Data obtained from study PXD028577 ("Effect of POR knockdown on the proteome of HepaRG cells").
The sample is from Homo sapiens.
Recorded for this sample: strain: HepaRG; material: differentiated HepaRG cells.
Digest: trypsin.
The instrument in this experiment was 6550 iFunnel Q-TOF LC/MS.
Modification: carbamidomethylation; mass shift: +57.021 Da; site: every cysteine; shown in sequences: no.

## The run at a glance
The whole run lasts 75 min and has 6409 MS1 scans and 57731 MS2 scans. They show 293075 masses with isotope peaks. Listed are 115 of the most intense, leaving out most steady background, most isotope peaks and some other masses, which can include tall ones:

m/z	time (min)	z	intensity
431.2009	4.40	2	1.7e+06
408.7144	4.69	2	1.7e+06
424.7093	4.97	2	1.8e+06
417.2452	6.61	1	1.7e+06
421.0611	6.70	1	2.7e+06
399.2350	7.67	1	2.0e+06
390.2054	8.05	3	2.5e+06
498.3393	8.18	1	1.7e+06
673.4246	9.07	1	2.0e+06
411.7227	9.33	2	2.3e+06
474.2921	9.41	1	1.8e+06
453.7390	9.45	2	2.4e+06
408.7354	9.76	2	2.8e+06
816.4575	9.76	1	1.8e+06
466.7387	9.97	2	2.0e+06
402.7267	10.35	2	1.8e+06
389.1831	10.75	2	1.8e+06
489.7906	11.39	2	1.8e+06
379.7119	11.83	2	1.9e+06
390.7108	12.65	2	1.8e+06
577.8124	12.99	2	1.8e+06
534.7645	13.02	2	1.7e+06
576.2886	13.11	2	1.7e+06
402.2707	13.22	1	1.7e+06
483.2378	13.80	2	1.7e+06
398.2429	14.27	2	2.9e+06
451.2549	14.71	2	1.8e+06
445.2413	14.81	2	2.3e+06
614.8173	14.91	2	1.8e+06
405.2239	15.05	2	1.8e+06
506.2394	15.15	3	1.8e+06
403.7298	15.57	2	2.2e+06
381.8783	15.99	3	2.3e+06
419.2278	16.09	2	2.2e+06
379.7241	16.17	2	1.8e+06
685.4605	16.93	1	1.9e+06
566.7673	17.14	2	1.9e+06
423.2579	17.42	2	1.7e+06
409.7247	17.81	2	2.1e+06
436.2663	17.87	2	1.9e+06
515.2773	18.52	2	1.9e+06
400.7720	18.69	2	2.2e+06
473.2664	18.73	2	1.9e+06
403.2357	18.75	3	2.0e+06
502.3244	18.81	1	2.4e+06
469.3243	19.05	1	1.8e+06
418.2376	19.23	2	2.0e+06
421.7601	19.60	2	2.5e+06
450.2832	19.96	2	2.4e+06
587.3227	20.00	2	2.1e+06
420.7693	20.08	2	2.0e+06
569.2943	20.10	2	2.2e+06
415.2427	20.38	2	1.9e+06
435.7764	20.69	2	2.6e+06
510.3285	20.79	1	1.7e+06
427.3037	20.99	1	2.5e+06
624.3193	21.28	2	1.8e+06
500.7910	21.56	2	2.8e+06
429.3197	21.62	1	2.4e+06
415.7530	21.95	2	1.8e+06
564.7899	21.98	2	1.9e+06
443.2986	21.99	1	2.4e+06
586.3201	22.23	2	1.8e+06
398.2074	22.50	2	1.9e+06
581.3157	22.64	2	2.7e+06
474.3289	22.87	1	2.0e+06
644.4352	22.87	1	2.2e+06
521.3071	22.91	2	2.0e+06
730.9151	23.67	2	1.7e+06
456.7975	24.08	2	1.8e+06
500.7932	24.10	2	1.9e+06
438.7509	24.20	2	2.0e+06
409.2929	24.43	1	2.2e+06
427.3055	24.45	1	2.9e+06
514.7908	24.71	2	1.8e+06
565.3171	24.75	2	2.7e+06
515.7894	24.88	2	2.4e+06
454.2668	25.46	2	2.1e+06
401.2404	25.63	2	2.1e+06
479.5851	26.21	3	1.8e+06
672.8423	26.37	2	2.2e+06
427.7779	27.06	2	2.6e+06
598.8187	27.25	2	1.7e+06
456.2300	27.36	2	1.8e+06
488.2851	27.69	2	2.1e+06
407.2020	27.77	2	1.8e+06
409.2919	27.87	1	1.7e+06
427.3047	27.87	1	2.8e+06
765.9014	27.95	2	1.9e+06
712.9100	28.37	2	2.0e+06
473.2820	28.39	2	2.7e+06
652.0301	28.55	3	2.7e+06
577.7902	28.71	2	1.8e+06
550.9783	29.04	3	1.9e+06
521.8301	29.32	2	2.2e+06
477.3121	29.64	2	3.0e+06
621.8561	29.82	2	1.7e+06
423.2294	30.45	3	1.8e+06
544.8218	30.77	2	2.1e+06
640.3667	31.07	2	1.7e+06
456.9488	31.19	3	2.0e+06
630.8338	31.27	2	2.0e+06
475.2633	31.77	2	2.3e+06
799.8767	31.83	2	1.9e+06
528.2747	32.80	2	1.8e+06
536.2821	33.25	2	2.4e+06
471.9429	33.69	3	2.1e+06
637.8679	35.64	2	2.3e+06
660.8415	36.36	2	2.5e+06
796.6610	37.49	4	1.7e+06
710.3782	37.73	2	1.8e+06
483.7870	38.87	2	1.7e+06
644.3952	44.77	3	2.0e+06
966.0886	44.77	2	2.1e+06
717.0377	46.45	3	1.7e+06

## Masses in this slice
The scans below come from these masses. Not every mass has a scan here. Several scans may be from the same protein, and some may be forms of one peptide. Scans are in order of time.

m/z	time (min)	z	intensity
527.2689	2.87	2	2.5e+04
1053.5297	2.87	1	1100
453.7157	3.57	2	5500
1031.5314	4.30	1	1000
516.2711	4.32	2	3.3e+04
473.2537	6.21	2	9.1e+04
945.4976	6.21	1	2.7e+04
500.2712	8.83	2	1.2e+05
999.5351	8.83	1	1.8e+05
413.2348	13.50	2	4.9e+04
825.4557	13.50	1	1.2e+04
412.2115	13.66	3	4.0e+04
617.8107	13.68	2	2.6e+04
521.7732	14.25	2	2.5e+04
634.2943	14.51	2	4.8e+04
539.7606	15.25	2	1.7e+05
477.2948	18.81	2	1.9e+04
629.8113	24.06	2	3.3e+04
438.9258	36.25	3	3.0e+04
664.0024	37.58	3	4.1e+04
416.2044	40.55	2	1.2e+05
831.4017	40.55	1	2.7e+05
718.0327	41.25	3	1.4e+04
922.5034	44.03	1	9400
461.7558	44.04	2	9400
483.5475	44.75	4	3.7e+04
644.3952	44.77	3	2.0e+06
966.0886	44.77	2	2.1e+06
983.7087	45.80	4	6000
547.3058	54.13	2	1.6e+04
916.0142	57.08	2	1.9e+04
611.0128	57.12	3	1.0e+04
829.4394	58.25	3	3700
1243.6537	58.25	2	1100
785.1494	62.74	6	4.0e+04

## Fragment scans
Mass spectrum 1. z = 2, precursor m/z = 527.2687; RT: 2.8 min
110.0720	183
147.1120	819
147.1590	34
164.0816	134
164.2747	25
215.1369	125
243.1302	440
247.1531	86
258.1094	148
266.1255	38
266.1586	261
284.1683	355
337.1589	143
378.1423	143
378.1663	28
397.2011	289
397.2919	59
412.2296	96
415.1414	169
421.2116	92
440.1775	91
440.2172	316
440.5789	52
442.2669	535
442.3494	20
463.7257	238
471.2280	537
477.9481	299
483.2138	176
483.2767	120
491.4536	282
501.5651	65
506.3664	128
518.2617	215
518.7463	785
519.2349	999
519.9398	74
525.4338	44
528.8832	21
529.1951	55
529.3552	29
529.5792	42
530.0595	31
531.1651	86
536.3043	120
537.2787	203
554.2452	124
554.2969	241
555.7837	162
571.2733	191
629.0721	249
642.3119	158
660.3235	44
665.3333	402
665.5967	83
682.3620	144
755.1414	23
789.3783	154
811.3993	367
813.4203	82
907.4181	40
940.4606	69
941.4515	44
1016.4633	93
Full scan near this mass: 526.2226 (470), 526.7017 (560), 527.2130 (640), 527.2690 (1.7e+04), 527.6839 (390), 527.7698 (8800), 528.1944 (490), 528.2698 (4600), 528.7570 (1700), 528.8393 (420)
Suggested sequence: LEEQAAQHK
ID confidence: very strong
Ions assigned:
147.1120 y1
284.1683 y2
412.2296 y3
483.2767 y4
554.2969 y5
682.3620 y6
811.3993 y7
940.4606 y8
243.1302 b2
571.2733 b5
642.3119 b6
907.4181 b8
266.1586 y2-H2O
537.2787 y5-NH3
665.3333 y6-NH3
397.2011 y7-H2O++
483.2138 b4-NH3
554.2452 b5-NH3
215.1369 a2
518.2617 precursor-H2O++
518.7463 precursor-NH3++
258.1094 internal EQ
266.1255 internal QH
337.1589 internal AQH
110.0720 immonium H

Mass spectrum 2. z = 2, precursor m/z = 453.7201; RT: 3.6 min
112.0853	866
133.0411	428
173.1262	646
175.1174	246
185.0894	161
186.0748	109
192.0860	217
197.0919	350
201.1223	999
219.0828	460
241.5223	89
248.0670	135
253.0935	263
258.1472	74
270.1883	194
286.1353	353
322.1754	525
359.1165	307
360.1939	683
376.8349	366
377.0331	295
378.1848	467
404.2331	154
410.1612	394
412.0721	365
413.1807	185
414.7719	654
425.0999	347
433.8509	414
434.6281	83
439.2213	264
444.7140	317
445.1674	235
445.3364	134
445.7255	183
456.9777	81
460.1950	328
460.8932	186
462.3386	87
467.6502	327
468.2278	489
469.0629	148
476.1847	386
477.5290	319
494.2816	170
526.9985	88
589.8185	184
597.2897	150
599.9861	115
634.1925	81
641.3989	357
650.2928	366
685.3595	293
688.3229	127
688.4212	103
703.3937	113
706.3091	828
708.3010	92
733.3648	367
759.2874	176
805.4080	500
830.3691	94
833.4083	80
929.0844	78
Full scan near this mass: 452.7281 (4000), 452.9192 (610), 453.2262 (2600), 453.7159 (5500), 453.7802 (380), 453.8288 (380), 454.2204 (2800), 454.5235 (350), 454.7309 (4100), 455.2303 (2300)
Suggested sequence: SIGSDSQGR
ID confidence: strong
Ions assigned:
175.1174 y1
360.1939 y3
706.3091 y7
201.1223 b2
258.1472 b3
460.1950 b5
173.1262 a2
444.7140 precursor-H2O++
112.0853 immonium R-NH3

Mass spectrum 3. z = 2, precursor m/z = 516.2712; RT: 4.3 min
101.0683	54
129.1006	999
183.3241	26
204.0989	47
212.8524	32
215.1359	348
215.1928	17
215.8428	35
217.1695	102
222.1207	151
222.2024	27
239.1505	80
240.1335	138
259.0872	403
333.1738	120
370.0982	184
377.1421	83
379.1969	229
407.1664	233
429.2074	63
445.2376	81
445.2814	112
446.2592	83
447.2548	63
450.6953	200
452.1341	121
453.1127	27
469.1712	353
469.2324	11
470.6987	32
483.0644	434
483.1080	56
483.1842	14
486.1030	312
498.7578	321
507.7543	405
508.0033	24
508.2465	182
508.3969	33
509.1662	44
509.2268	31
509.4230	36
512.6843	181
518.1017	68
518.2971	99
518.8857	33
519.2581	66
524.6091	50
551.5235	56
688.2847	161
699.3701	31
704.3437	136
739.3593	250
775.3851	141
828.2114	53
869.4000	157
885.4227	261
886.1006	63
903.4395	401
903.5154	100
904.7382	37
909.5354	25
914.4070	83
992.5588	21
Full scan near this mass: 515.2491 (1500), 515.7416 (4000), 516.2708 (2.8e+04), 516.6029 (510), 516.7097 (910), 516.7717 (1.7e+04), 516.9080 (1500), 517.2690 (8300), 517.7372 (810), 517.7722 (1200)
Suggested sequence: KQAEEIGEK
ID confidence: very strong
Ions assigned:
333.1738 y3
446.2592 y4
704.3437 y6
775.3851 y7
903.4395 y8
699.3701 b6
885.4227 b8
129.1006 y1-H2O
379.1969 y7-H2O++
239.1505 b2-H2O
240.1335 b2-NH3
739.3593 b7-NH3
507.7543 precursor-NH3++

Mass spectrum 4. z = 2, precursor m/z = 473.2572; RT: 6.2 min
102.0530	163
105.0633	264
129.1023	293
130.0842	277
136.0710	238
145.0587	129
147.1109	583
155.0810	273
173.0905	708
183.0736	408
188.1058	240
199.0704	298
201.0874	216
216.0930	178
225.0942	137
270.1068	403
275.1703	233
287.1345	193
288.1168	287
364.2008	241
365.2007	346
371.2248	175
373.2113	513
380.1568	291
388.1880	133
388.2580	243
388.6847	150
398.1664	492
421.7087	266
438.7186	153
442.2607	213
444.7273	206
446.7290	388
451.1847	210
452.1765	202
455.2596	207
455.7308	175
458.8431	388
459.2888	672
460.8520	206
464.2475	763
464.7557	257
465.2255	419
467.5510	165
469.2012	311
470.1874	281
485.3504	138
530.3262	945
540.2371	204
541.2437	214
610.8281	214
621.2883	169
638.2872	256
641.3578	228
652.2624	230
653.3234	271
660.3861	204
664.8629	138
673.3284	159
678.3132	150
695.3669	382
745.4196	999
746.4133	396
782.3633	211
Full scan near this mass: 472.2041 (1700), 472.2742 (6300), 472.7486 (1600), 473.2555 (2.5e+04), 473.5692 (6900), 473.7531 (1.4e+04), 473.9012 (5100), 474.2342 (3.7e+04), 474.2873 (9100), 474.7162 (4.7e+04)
Suggested sequence: EASQAALQK
ID confidence: strong
Ions assigned:
147.1109 y1
275.1703 y2
388.2580 y3
459.2888 y4
530.3262 y5
745.4196 y7
373.2113 y7++
201.0874 b2
288.1168 b3
129.1023 y1-H2O
130.0842 y1-NH3
371.2248 y3-NH3
442.2607 y4-NH3
641.3578 y6-NH3
364.2008 y7-H2O++
183.0736 b2-H2O
270.1068 b3-H2O
398.1664 b4-H2O
469.2012 b5-H2O
470.1874 b5-NH3
540.2371 b6-H2O
653.3234 b7-H2O
782.3633 b8-NH3
102.0530 a1
173.0905 a2
464.2475 precursor-H2O++
287.1345 internal ASQ

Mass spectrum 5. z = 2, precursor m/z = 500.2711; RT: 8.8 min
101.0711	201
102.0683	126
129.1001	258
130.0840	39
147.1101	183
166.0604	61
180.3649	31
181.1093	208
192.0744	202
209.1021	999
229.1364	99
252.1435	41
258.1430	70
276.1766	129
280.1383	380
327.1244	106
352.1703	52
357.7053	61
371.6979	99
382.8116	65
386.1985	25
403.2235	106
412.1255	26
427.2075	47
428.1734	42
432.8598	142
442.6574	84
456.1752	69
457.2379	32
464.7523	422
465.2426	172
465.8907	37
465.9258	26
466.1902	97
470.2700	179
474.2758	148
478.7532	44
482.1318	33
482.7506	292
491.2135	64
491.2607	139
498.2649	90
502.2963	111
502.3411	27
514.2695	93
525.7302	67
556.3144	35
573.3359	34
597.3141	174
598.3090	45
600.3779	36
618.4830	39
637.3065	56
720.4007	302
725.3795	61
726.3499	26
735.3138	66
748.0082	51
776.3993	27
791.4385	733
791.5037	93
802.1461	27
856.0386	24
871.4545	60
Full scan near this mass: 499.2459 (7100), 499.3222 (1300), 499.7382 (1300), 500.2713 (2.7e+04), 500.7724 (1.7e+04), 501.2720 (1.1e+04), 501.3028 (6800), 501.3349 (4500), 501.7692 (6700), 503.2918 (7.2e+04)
Suggested sequence: AHAFAVQQK
ID confidence: very strong
Ions assigned:
147.1101 y1
403.2235 y3
502.2963 y4
573.3359 y5
720.4007 y6
791.4385 y7
464.7523 y8++
209.1021 b2
280.1383 b3
427.2075 b4
597.3141 b6
725.3795 b7
129.1001 y1-H2O
130.0840 y1-NH3
258.1430 y2-NH3
386.1985 y3-NH3
556.3144 y5-NH3
181.1093 a2
252.1435 a3
491.2607 precursor-H2O++
101.0711 immonium Q

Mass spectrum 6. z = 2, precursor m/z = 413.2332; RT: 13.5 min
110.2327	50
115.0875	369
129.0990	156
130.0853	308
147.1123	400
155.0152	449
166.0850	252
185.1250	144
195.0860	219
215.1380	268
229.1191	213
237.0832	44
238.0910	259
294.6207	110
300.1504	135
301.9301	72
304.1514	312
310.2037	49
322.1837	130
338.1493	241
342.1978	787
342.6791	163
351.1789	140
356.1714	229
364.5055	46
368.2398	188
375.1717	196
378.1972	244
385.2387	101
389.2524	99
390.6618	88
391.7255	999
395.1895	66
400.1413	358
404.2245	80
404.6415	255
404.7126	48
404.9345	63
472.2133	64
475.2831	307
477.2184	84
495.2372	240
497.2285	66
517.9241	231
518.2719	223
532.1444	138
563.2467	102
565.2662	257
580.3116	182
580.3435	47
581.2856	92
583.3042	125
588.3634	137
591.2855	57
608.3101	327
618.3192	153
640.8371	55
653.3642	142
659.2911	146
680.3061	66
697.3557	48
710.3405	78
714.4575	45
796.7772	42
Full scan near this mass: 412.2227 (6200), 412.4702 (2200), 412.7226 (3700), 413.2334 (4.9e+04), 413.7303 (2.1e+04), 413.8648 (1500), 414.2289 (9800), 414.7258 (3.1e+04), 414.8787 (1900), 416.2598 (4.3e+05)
Suggested sequence: [Carbamyl]-GHLSGLAK
ID confidence: strong
Ions assigned:
147.1123 y1
475.2831 y5
588.3634 y6
238.0910 b2
351.1789 b3
495.2372 b5
608.3101 b6
130.0853 y1-NH3
477.2184 b5-H2O
580.3116 a6
404.2245 precursor-H2O++
404.7126 precursor-NH3++

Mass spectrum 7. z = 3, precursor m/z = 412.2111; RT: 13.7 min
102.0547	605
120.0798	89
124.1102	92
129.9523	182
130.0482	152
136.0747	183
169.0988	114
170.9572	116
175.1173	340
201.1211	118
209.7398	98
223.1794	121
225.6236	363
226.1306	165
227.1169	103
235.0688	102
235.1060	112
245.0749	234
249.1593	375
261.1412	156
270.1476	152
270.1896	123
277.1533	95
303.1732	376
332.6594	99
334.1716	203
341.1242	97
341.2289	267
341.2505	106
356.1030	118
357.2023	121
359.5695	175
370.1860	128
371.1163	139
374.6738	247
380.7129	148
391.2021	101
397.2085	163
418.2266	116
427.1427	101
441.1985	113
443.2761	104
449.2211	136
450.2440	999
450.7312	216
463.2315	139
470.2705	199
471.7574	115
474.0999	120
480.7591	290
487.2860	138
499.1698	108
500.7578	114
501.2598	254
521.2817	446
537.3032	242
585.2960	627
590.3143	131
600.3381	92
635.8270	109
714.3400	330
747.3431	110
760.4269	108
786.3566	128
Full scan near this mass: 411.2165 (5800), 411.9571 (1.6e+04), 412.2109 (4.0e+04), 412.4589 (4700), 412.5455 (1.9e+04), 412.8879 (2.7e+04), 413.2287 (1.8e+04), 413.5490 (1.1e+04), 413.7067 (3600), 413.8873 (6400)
Suggested sequence: RLAEDEAFQR
ID confidence: very strong
Ions assigned:
175.1173 y1
303.1732 y2
450.2440 y3
225.6236 y3++
521.2817 y4
261.1412 y4++
270.1896 b2
341.2289 b3
470.2705 b4
585.2960 b5
714.3400 b6
747.3431 y6-H2O
102.0547 immonium E
120.0798 immonium F

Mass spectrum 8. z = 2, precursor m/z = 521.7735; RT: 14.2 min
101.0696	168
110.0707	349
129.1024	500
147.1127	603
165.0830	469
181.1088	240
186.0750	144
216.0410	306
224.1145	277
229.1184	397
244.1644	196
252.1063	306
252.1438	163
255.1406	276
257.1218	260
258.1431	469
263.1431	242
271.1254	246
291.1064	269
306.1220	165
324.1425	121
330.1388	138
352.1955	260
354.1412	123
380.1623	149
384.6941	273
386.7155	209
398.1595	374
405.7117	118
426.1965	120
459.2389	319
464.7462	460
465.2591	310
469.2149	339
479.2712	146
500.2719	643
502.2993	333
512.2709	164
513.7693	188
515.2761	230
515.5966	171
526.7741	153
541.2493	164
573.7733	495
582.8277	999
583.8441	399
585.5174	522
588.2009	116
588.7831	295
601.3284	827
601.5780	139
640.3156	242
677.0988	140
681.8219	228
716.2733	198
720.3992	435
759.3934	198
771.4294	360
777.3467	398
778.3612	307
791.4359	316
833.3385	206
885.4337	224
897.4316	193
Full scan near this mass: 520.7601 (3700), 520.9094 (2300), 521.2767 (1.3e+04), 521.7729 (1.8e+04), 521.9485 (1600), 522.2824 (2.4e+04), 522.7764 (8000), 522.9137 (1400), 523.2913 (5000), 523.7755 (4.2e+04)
Compared with scan 5, this peptide measures about 43.00 Da heavier. The peaks in common include scan 5's y1, y4, y6, y7 and y8++. Moved by the same mass: that scan's b2 to 252.1063, b6 to 640.3156.
Suggested sequence: [Carbamyl]-AHAFAVQQK
ID confidence: moderate
Ions assigned:
147.1127 y1
502.2993 y4
720.3992 y6
791.4359 y7
464.7462 y8++
252.1063 b2
541.2493 b5
271.1254 b5++
640.3156 b6
384.6941 b7++
129.1024 y1-H2O
258.1431 y2-NH3
352.1955 y6-NH3++
224.1145 a2
101.0696 immonium Q
110.0707 immonium H

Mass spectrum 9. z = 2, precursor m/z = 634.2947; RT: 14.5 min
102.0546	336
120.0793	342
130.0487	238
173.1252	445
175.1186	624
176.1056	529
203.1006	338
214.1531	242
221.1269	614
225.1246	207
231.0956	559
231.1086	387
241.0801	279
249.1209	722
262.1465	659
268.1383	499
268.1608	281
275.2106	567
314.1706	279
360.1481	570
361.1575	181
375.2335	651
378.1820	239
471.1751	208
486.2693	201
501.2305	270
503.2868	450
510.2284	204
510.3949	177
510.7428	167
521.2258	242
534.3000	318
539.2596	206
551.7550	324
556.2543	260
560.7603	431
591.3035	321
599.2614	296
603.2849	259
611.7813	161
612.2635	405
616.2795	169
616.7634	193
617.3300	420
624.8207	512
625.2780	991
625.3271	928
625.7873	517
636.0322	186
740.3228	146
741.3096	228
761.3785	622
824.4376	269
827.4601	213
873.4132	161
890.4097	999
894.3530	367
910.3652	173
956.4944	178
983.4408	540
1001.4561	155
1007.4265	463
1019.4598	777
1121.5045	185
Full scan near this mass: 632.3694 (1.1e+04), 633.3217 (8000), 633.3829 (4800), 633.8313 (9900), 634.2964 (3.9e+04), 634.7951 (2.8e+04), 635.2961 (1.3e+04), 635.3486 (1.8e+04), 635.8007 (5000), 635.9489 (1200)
Suggested sequence: FTEEEEQLSR
ID confidence: very strong
Ions assigned:
175.1186 y1
262.1465 y2
375.2335 y3
503.2868 y4
761.3785 y6
890.4097 y7
1019.4598 y8
510.2284 y8++
560.7603 y9++
249.1209 b2
486.2693 y4-NH3
1001.4561 y8-H2O
501.2305 y8-H2O++
551.7550 y9-H2O++
231.1086 b2-H2O
360.1481 b3-H2O
221.1269 a2
625.2780 precursor-H2O++
625.7873 precursor-NH3++
203.1006 internal TE-CO
231.0956 internal TE
102.0546 immonium E
120.0793 immonium F

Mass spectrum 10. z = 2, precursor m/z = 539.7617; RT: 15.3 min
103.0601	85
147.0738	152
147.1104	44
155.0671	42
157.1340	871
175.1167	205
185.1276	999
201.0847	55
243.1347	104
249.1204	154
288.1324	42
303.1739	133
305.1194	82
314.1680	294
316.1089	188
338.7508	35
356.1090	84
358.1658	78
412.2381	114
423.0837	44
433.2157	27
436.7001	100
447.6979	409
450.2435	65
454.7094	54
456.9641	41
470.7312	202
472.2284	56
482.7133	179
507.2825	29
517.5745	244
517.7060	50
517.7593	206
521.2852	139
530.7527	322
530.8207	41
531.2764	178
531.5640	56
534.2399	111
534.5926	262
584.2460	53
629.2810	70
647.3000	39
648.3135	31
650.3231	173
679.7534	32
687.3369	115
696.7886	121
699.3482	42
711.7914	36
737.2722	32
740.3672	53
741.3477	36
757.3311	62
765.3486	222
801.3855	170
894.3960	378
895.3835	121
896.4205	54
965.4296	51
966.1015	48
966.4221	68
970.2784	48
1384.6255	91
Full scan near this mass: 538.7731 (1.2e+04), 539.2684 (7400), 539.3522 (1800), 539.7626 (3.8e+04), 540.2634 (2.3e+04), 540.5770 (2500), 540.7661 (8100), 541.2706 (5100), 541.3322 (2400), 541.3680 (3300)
Against scan 7, this peptide measures about 156.10 Da lighter. The peaks in common include that scan's y1, y2, y3 and y4. Moved by the same mass: scan 7's b3 to 185.1276 (b2 here), b4 to 314.1680 (b3 here).
Suggested sequence: LAEDEAFQR
ID confidence: very strong
Ions assigned:
175.1167 y1
303.1739 y2
450.2435 y3
521.2852 y4
650.3231 y5
765.3486 y6
894.3960 y7
447.6979 y7++
965.4296 y8
185.1276 b2
314.1680 b3
629.2810 b6
433.2157 y3-NH3
157.1340 a2
530.7527 precursor-H2O++
201.0847 internal AE

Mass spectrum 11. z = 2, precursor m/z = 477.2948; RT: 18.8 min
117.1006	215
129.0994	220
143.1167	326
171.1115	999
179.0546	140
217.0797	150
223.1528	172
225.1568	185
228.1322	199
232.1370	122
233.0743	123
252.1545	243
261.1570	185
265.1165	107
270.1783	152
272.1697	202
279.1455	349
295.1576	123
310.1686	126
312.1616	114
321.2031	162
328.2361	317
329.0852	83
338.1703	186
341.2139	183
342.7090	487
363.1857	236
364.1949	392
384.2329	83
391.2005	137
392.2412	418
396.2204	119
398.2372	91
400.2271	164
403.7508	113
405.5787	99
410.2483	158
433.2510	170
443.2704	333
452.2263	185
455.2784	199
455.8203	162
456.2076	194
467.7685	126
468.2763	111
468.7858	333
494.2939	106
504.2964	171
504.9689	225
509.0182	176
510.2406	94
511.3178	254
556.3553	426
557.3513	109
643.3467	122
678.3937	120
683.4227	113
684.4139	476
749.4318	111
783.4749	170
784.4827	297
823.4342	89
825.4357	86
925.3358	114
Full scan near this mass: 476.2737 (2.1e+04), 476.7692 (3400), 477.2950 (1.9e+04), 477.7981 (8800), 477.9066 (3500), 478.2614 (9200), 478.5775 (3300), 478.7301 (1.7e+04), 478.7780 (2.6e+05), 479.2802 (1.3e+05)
Suggested sequence: AVVQLK[Carbamyl]PR
ID confidence: strong
Ions assigned:
272.1697 y2
443.2704 y3
556.3553 y4
684.4139 y5
342.7090 y5++
783.4749 y6
392.2412 y6++
171.1115 b2
270.1783 b3
398.2372 b4
511.3178 b5
494.2939 b5-NH3
143.1167 a2
468.7858 precursor-NH3++
341.2139 internal VQL

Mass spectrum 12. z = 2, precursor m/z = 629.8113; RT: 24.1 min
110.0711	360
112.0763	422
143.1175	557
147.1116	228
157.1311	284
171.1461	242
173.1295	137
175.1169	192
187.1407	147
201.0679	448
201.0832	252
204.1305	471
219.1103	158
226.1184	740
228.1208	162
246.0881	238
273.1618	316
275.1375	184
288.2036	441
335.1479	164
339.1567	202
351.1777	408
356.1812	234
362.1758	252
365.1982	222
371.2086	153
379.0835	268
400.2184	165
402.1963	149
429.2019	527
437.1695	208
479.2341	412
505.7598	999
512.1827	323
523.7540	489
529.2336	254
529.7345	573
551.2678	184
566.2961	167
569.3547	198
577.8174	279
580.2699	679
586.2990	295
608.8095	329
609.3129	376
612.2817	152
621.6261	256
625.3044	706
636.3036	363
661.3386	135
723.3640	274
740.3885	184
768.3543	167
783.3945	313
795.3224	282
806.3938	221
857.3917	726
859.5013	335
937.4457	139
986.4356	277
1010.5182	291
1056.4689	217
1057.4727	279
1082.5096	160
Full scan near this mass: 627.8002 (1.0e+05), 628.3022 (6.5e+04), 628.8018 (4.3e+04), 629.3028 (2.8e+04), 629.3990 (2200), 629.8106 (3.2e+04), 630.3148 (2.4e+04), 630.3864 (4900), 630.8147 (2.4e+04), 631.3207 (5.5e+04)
Suggested sequence: [Carbamyl]-GLHQSIEEFR
ID confidence: very weak
Ions assigned:
175.1169 y1
580.2699 y4
351.1777 b3
479.2341 b4
937.4457 b8
661.3386 b6-H2O
110.0711 immonium H

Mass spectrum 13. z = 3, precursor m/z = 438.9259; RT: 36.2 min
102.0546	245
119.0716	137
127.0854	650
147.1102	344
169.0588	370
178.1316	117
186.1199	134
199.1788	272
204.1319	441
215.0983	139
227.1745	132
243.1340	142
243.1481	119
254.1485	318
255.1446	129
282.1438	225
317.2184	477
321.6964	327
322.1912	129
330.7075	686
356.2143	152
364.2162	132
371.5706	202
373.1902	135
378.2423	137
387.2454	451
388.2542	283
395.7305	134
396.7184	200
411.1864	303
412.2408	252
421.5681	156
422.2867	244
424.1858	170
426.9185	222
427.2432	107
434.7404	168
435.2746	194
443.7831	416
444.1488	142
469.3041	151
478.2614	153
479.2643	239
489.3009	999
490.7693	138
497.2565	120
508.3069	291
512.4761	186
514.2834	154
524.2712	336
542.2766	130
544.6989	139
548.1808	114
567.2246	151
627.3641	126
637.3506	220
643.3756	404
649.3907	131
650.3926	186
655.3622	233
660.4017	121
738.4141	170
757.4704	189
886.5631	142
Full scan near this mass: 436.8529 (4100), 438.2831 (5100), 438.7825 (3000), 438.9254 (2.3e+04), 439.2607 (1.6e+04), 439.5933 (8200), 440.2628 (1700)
Suggested sequence: LDAEIVAAEKKK
ID confidence: moderate
Ions assigned:
147.1102 y1
387.2454 y7++
886.5631 y8
443.7831 y8++
508.3069 y9++
542.2766 b5
378.2423 y7-H2O++
435.2746 y8-NH3++
282.1438 b3-H2O
411.1864 b4-H2O
524.2712 b5-H2O
514.2834 a5
102.0546 immonium E

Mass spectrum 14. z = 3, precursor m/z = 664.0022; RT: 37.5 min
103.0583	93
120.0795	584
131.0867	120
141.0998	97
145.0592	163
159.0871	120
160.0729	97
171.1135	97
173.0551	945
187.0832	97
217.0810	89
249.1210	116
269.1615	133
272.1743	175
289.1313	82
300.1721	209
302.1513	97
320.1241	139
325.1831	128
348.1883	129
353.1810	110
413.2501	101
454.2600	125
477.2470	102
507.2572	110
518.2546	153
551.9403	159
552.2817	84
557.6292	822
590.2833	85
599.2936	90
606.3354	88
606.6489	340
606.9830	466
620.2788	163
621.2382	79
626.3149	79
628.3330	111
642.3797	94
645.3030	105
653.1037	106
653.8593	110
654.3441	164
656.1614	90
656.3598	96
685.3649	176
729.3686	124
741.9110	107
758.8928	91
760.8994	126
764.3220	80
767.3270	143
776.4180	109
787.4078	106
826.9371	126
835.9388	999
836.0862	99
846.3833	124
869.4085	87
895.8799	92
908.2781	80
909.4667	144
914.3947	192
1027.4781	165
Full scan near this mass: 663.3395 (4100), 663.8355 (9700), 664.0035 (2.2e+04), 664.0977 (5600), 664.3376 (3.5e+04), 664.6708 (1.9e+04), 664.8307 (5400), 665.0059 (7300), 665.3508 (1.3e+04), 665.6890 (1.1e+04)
Suggested sequence: [Carbamyl]-EFPGFLENQKDPLAVDK
ID confidence: weak
Ions assigned:
642.3797 y6
685.3649 y12++
758.8928 y13++
787.4078 y14++
835.9388 y15++
557.6292 y15+++
909.4667 y16++
606.6489 y16+++
173.0551 b1
320.1241 b2
826.9371 y15-H2O++
145.0592 a1
454.2600 internal KDPL
120.0795 immonium F
606.9830 y16+++ isotope

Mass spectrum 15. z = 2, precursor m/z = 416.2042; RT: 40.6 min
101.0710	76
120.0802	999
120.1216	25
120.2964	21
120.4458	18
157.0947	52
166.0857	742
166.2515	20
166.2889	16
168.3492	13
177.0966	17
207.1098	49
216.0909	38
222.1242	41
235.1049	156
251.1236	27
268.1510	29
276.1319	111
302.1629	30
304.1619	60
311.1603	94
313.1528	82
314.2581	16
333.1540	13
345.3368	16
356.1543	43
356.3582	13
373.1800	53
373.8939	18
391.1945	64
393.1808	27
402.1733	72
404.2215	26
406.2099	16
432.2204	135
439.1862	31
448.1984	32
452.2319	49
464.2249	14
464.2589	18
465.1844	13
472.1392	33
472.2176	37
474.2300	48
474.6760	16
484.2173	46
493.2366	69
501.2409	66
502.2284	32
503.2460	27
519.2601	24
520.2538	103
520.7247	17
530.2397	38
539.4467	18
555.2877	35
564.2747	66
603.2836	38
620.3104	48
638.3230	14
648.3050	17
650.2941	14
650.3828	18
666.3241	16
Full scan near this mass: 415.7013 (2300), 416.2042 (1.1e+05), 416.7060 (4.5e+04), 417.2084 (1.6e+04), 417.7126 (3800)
Suggested sequence: VGFQSFF
ID confidence: strong
Ions assigned:
166.0857 y1
313.1528 y2
157.0947 b2
304.1619 b3
432.2204 b4
519.2601 b5
666.3241 b6
501.2409 b5-H2O
502.2284 b5-NH3
648.3050 b6-H2O
638.3230 a6
207.1098 internal SF-CO
235.1049 internal SF
276.1319 internal FQ
333.1540 internal GFQ
101.0710 immonium Q
120.0802 immonium F

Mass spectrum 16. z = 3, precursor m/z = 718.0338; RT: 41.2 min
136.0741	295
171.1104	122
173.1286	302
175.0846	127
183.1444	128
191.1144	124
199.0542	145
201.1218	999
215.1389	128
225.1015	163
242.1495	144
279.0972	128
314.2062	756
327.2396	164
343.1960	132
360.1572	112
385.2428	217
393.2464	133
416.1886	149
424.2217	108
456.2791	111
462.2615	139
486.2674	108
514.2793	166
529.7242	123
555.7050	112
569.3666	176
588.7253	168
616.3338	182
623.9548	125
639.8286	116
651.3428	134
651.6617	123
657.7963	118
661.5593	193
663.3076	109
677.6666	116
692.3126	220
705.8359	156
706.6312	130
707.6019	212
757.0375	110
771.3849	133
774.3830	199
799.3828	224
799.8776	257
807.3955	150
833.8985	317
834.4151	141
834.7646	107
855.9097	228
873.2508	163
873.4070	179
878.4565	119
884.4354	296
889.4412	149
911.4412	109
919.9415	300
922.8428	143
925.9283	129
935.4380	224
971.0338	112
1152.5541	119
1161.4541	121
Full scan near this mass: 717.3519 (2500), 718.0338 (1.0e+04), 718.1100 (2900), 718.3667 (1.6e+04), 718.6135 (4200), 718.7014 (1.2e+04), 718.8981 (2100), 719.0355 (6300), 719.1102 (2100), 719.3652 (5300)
Suggested sequence: SLIAGLTIACNDYFVVHMK
ID confidence: strong
Ions assigned:
514.2793 y4
1152.5541 y9
692.3126 y11++
799.3828 y13++
855.9097 y14++
884.4354 y15++
919.9415 y16++
201.1218 b2
314.2062 b3
385.2428 b4
911.4412 y16-NH3++
173.1286 a2
242.1495 internal IAG
343.1960 internal AGLT
136.0741 immonium Y
799.8776 y13++ isotope

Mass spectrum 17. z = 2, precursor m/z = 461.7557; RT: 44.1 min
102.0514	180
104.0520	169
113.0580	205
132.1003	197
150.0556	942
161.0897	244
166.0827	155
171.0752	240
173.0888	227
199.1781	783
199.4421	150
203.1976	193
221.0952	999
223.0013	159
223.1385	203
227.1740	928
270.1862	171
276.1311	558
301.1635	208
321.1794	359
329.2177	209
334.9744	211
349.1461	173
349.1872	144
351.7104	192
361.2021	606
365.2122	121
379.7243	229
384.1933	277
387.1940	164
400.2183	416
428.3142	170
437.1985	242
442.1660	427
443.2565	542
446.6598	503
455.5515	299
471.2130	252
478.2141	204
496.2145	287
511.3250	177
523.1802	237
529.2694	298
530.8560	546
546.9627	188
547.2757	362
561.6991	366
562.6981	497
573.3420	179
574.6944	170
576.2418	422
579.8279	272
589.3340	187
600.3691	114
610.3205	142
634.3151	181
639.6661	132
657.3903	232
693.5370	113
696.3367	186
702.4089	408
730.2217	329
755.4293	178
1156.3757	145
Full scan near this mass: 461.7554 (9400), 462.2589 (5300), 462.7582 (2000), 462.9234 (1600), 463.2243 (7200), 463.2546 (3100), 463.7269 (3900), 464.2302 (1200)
Suggested sequence: LISLFQAM
ID confidence: strong
Ions assigned:
150.0556 y1
221.0952 y2
349.1461 y3
496.2145 y4
696.3367 y6
227.1740 b2
702.4089 b6
755.4293 b7-H2O
199.1781 a2
104.0520 immonium M

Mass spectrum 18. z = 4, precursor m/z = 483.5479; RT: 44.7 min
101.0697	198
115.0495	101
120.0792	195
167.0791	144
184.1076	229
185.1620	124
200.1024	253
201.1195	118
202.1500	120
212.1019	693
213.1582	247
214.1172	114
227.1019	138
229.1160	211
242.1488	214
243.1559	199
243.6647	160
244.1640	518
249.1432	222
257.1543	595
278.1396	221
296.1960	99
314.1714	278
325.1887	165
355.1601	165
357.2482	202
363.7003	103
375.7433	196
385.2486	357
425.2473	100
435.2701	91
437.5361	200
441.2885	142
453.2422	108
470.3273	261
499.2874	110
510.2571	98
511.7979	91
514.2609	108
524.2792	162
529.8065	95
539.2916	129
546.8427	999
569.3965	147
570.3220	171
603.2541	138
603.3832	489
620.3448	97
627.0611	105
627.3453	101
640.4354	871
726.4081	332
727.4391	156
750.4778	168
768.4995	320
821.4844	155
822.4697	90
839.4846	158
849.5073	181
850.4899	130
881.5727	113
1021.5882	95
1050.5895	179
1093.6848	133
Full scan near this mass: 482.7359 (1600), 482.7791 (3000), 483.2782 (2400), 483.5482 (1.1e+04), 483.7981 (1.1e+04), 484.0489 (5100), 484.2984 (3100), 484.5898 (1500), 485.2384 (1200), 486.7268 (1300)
Suggested sequence: VTIAQGGVLPNIQAVLLPK
ID confidence: very strong
Ions assigned:
244.1640 y2
357.2482 y3
470.3273 y4
569.3965 y5
640.4354 y6
768.4995 y7
881.5727 y8
441.2885 y8++
546.8427 y10++
603.3832 y11++
201.1195 b2
385.2486 b4
570.3220 b6
627.3453 b7
726.4081 b8
839.4846 b9
1050.5895 b11
296.1960 b3-H2O
821.4844 b9-H2O
822.4697 b9-NH3
115.0495 internal GG
184.1076 internal PN-CO
185.1620 internal VL-CO
200.1024 internal AQ
212.1019 internal PN
213.1582 internal VL
214.1172 internal GGV
242.1488 internal IQ
453.2422 internal PNIQ
524.2792 internal PNIQA
101.0697 immonium Q

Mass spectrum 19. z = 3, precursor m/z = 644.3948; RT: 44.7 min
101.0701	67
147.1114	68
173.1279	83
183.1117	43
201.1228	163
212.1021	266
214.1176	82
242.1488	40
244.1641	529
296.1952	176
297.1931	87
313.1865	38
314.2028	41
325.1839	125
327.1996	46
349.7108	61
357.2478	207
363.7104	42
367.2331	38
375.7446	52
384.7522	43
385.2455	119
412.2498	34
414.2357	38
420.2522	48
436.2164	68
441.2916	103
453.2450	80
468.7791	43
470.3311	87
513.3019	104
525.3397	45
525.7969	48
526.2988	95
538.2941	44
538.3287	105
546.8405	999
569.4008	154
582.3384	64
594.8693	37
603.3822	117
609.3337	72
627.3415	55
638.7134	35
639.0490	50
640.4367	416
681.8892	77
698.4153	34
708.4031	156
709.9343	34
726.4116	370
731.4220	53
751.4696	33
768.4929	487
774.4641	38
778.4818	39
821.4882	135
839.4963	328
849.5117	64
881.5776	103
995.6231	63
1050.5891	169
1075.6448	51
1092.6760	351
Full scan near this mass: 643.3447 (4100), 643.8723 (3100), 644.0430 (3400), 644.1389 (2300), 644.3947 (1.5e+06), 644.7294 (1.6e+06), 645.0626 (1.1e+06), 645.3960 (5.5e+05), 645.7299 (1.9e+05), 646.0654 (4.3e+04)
Same neutral mass as scan 18, in a different charge state and at about the same time. The peaks in common include scan 18's y4, y5, y6, y7, y8, y8++, y10++ and y11++.
Suggested sequence: VTIAQGGVLPNIQAVLLPK
ID confidence: very strong
Ions assigned:
147.1114 y1
244.1641 y2
357.2478 y3
470.3311 y4
569.4008 y5
640.4367 y6
768.4929 y7
384.7522 y7++
881.5776 y8
441.2916 y8++
995.6231 y9
1092.6760 y10
546.8405 y10++
603.3822 y11++
709.9343 y14++
201.1228 b2
314.2028 b3
385.2455 b4
513.3019 b5
627.3415 b7
726.4116 b8
839.4963 b9
1050.5891 b11
751.4696 y7-NH3
1075.6448 y10-NH3
538.3287 y10-NH3++
594.8693 y11-NH3++
183.1117 b2-H2O
296.1952 b3-H2O
367.2331 b4-H2O
609.3337 b7-H2O
708.4031 b8-H2O
821.4882 b9-H2O
173.1279 a2
698.4153 a8
638.7134 precursor-NH3+++
212.1021 internal PN
214.1176 internal GGV
242.1488 internal IQ
313.1865 internal IAQ
325.1839 internal LPN
327.1996 internal GGVL
414.2357 internal TIAQ
453.2450 internal PNIQ
101.0701 immonium Q
639.0490 precursor-NH3+++ isotope

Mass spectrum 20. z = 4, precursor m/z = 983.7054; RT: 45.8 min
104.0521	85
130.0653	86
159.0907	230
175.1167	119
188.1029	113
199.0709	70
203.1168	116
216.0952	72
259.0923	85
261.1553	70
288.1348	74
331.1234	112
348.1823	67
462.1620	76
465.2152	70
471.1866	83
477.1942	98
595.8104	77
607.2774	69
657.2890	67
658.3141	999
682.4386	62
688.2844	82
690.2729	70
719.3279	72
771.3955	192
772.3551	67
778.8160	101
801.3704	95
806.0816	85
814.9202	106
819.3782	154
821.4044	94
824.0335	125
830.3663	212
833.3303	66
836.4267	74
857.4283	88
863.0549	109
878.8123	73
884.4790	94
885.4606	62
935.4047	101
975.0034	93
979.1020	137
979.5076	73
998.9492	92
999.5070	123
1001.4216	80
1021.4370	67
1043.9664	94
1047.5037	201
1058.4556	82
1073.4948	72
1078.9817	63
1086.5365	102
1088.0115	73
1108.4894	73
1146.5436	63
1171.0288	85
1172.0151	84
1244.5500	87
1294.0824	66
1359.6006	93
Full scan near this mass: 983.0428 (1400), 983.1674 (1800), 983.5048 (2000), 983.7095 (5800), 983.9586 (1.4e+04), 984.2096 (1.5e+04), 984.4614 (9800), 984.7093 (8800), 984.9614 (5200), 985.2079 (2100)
Suggested sequence: AFEETQIDIPGGGSHGGSTMSLWEVMQSDLIPEEQR
ID confidence: strong
Ions assigned:
175.1167 y1
658.3141 y5
771.3955 y6
884.4790 y7
999.5070 y8
1086.5365 y9
477.1942 b4
819.3782 b7
1047.5037 b9
1244.5500 b24++
1294.0824 b25++
1359.6006 b26++
1088.0115 y18-NH3++
688.2844 b6-H2O
801.3704 b7-H2O
1021.4370 b21-H2O++
1171.0288 b23-H2O++
188.1029 internal QS-CO
216.0952 internal QS
259.0923 internal EE
331.1234 internal QSD
462.1620 internal MQSD
104.0521 immonium M
159.0907 immonium W

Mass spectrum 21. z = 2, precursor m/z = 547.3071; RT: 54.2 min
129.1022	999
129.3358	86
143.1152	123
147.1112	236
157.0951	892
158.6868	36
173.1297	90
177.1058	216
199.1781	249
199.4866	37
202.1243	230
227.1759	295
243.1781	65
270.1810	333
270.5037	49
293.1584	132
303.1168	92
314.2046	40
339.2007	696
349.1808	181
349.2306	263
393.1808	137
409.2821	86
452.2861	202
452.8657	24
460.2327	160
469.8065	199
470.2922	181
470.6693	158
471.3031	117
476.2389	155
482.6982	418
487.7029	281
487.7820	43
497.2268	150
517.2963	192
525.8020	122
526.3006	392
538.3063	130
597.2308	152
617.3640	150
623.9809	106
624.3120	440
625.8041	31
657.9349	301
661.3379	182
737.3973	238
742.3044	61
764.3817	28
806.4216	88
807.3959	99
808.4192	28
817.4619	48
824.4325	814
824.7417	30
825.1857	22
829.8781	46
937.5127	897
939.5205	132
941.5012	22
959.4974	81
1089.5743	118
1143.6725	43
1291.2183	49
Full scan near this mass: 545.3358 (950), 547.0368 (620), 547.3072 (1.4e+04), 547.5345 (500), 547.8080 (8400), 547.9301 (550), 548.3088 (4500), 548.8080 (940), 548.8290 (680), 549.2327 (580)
Suggested sequence: [Carbamyl]-LISLFQAMK
ID confidence: strong
Ions assigned:
147.1112 y1
624.3120 y5
737.3973 y6
824.4325 y7
937.5127 y8
157.0951 b1
270.1810 b2
470.2922 b4
617.3640 b5
806.4216 y7-H2O
807.3959 y7-NH3
339.2007 b3-H2O
452.2861 b4-H2O
129.1022 a1
538.3063 precursor-H2O++
314.2046 internal ISL

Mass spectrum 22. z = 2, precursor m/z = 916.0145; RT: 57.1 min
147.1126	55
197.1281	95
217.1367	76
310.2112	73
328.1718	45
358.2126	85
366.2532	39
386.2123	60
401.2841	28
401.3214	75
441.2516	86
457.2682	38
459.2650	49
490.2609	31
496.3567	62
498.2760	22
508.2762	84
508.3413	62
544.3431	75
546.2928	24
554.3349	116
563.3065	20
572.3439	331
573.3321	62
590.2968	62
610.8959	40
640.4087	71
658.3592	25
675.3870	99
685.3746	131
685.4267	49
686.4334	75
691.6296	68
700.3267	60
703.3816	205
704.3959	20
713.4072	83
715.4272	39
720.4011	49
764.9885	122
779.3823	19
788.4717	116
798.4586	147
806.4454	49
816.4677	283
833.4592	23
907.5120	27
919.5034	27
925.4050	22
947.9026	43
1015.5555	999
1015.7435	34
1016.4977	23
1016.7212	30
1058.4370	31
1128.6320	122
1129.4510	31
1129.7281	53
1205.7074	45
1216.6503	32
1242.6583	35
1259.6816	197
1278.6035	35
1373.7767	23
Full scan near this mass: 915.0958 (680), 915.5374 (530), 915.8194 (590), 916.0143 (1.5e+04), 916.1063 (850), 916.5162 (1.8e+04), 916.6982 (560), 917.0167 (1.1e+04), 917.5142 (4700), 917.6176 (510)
Suggested sequence: MLTLLMLPPTFGDLLR
ID confidence: strong
Ions assigned:
401.2841 y3
573.3321 y5
720.4011 y6
1015.5555 y9
508.2762 y9++
1128.6320 y10
1259.6816 y11
459.2650 b4
572.3439 b5
703.3816 b6
816.4677 b7
1242.6583 y11-NH3
328.1718 b3-H2O
441.2516 b4-H2O
554.3349 b5-H2O
685.3746 b6-H2O
798.4586 b7-H2O
217.1367 a2
675.3870 a6
788.4717 a7
358.2126 internal LLM

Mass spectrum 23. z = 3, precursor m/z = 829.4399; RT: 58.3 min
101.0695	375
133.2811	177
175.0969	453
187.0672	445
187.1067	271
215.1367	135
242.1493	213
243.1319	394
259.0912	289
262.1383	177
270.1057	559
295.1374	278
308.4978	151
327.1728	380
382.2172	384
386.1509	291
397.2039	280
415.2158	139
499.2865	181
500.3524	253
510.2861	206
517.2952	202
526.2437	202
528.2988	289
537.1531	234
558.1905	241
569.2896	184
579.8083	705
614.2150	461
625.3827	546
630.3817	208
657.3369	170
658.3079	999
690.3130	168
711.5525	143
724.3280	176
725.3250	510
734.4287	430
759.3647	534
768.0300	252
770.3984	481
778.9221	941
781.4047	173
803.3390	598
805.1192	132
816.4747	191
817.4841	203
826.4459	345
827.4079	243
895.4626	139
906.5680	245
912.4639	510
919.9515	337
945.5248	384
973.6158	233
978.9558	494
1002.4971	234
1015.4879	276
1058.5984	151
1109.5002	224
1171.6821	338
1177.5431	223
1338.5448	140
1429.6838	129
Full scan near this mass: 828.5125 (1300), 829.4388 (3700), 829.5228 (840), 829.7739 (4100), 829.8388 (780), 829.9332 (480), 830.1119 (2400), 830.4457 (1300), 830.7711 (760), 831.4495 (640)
Suggested sequence: EITAIESSVPCQLLESVLQELK
ID confidence: very strong
Ions assigned:
517.2952 y4
630.3817 y5
816.4747 y7
945.5248 y8
1058.5984 y9
1171.6821 y10
778.9221 y13++
243.1319 b2
415.2158 b4
528.2988 b5
657.3369 b6
499.2865 y4-H2O
770.3984 y13-NH3++
397.2039 b4-H2O
510.2861 b5-H2O
912.4639 b9-H2O
215.1367 a2
101.0695 immonium Q

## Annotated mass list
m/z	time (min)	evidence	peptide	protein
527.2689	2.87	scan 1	LEEQAAQHK	PLEC
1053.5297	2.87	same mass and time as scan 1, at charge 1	LEEQAAQHK	PLEC
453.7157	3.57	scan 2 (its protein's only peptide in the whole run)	SIGSDSQGR	PCM1 (rests on one peptide)
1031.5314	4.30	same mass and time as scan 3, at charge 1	KQAEEIGEK	PLEC
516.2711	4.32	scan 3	KQAEEIGEK	PLEC
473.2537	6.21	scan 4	EASQAALQK	CES2
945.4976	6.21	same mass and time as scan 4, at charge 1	EASQAALQK	CES2
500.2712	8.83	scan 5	AHAFAVQQK	PLEC
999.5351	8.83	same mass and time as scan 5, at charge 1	AHAFAVQQK	PLEC
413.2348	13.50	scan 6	[Carbamyl]-GHLSGLAK	PLEC
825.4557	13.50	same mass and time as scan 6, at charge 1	[Carbamyl]-GHLSGLAK	PLEC
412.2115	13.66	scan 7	RLAEDEAFQR	PLEC
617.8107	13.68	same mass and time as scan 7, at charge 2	RLAEDEAFQR	PLEC
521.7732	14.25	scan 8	[Carbamyl]-AHAFAVQQK (uncertain)	PLEC, if the peptide is right
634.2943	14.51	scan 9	FTEEEEQLSR	CES2
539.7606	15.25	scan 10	LAEDEAFQR	PLEC
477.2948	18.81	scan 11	AVVQLK[Carbamyl]PR	PLEC
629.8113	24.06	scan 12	[Carbamyl]-GLHQSIEEFR (only a guess)	PLEC, if the peptide is right
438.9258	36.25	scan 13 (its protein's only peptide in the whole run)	LDAEIVAAEKKK (uncertain)	CAPS2, if the peptide is right (rests on one peptide)
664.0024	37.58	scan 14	[Carbamyl]-EFPGFLENQKDPLAVDK (only a guess)	S100A10, if the peptide is right
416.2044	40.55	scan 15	VGFQSFF	S100A10
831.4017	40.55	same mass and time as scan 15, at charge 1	VGFQSFF	S100A10
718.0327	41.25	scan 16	SLIAGLTIACNDYFVVHMK	S100A10
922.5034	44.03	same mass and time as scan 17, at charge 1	LISLFQAM	PLEC (or a close relative)
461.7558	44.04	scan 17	LISLFQAM	PLEC (or a close relative)
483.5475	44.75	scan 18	VTIAQGGVLPNIQAVLLPK	H2AC7 (or a close relative)
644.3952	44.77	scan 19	VTIAQGGVLPNIQAVLLPK	H2AC7 (or a close relative)
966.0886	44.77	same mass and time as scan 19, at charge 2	VTIAQGGVLPNIQAVLLPK	H2AC7 (or a close relative)
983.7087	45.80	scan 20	AFEETQIDIPGGGSHGGSTMSLWEVMQSDLIPEEQR	PLEC
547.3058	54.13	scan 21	[Carbamyl]-LISLFQAMK	PLEC
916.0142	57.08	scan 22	MLTLLMLPPTFGDLLR	CES2
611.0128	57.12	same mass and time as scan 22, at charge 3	MLTLLMLPPTFGDLLR	CES2
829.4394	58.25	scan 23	EITAIESSVPCQLLESVLQELK	NUP155
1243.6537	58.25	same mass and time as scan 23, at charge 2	EITAIESSVPCQLLESVLQELK	NUP155
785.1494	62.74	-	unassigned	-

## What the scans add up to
- Scans 1, 3, 5, 6, 7, 10, 11, 17, 20 and 21: 10 peptides of Plectin (PLEC, Q15149). These scans cover residues 916-923, 927-934, 2005-2014, 2017-2025, 2190-2198, 2545-2553, 3703-3738 and 4159-4167 of its 4684 residues. 1 of the peptides could also come from a close relative. Scans 8 and 12 may belong here too.
- Scans 4, 9 and 22: 3 peptides of Cocaine esterase (CES2, O00748). These scans cover residues 366-390 and 476-485 of its 559 residues.
- Scans 15 and 16: 2 peptides of Protein S100-A10 (S100A10, P60903). These scans cover residues 67-92 of its 97 residues. Scan 14 may belong here too.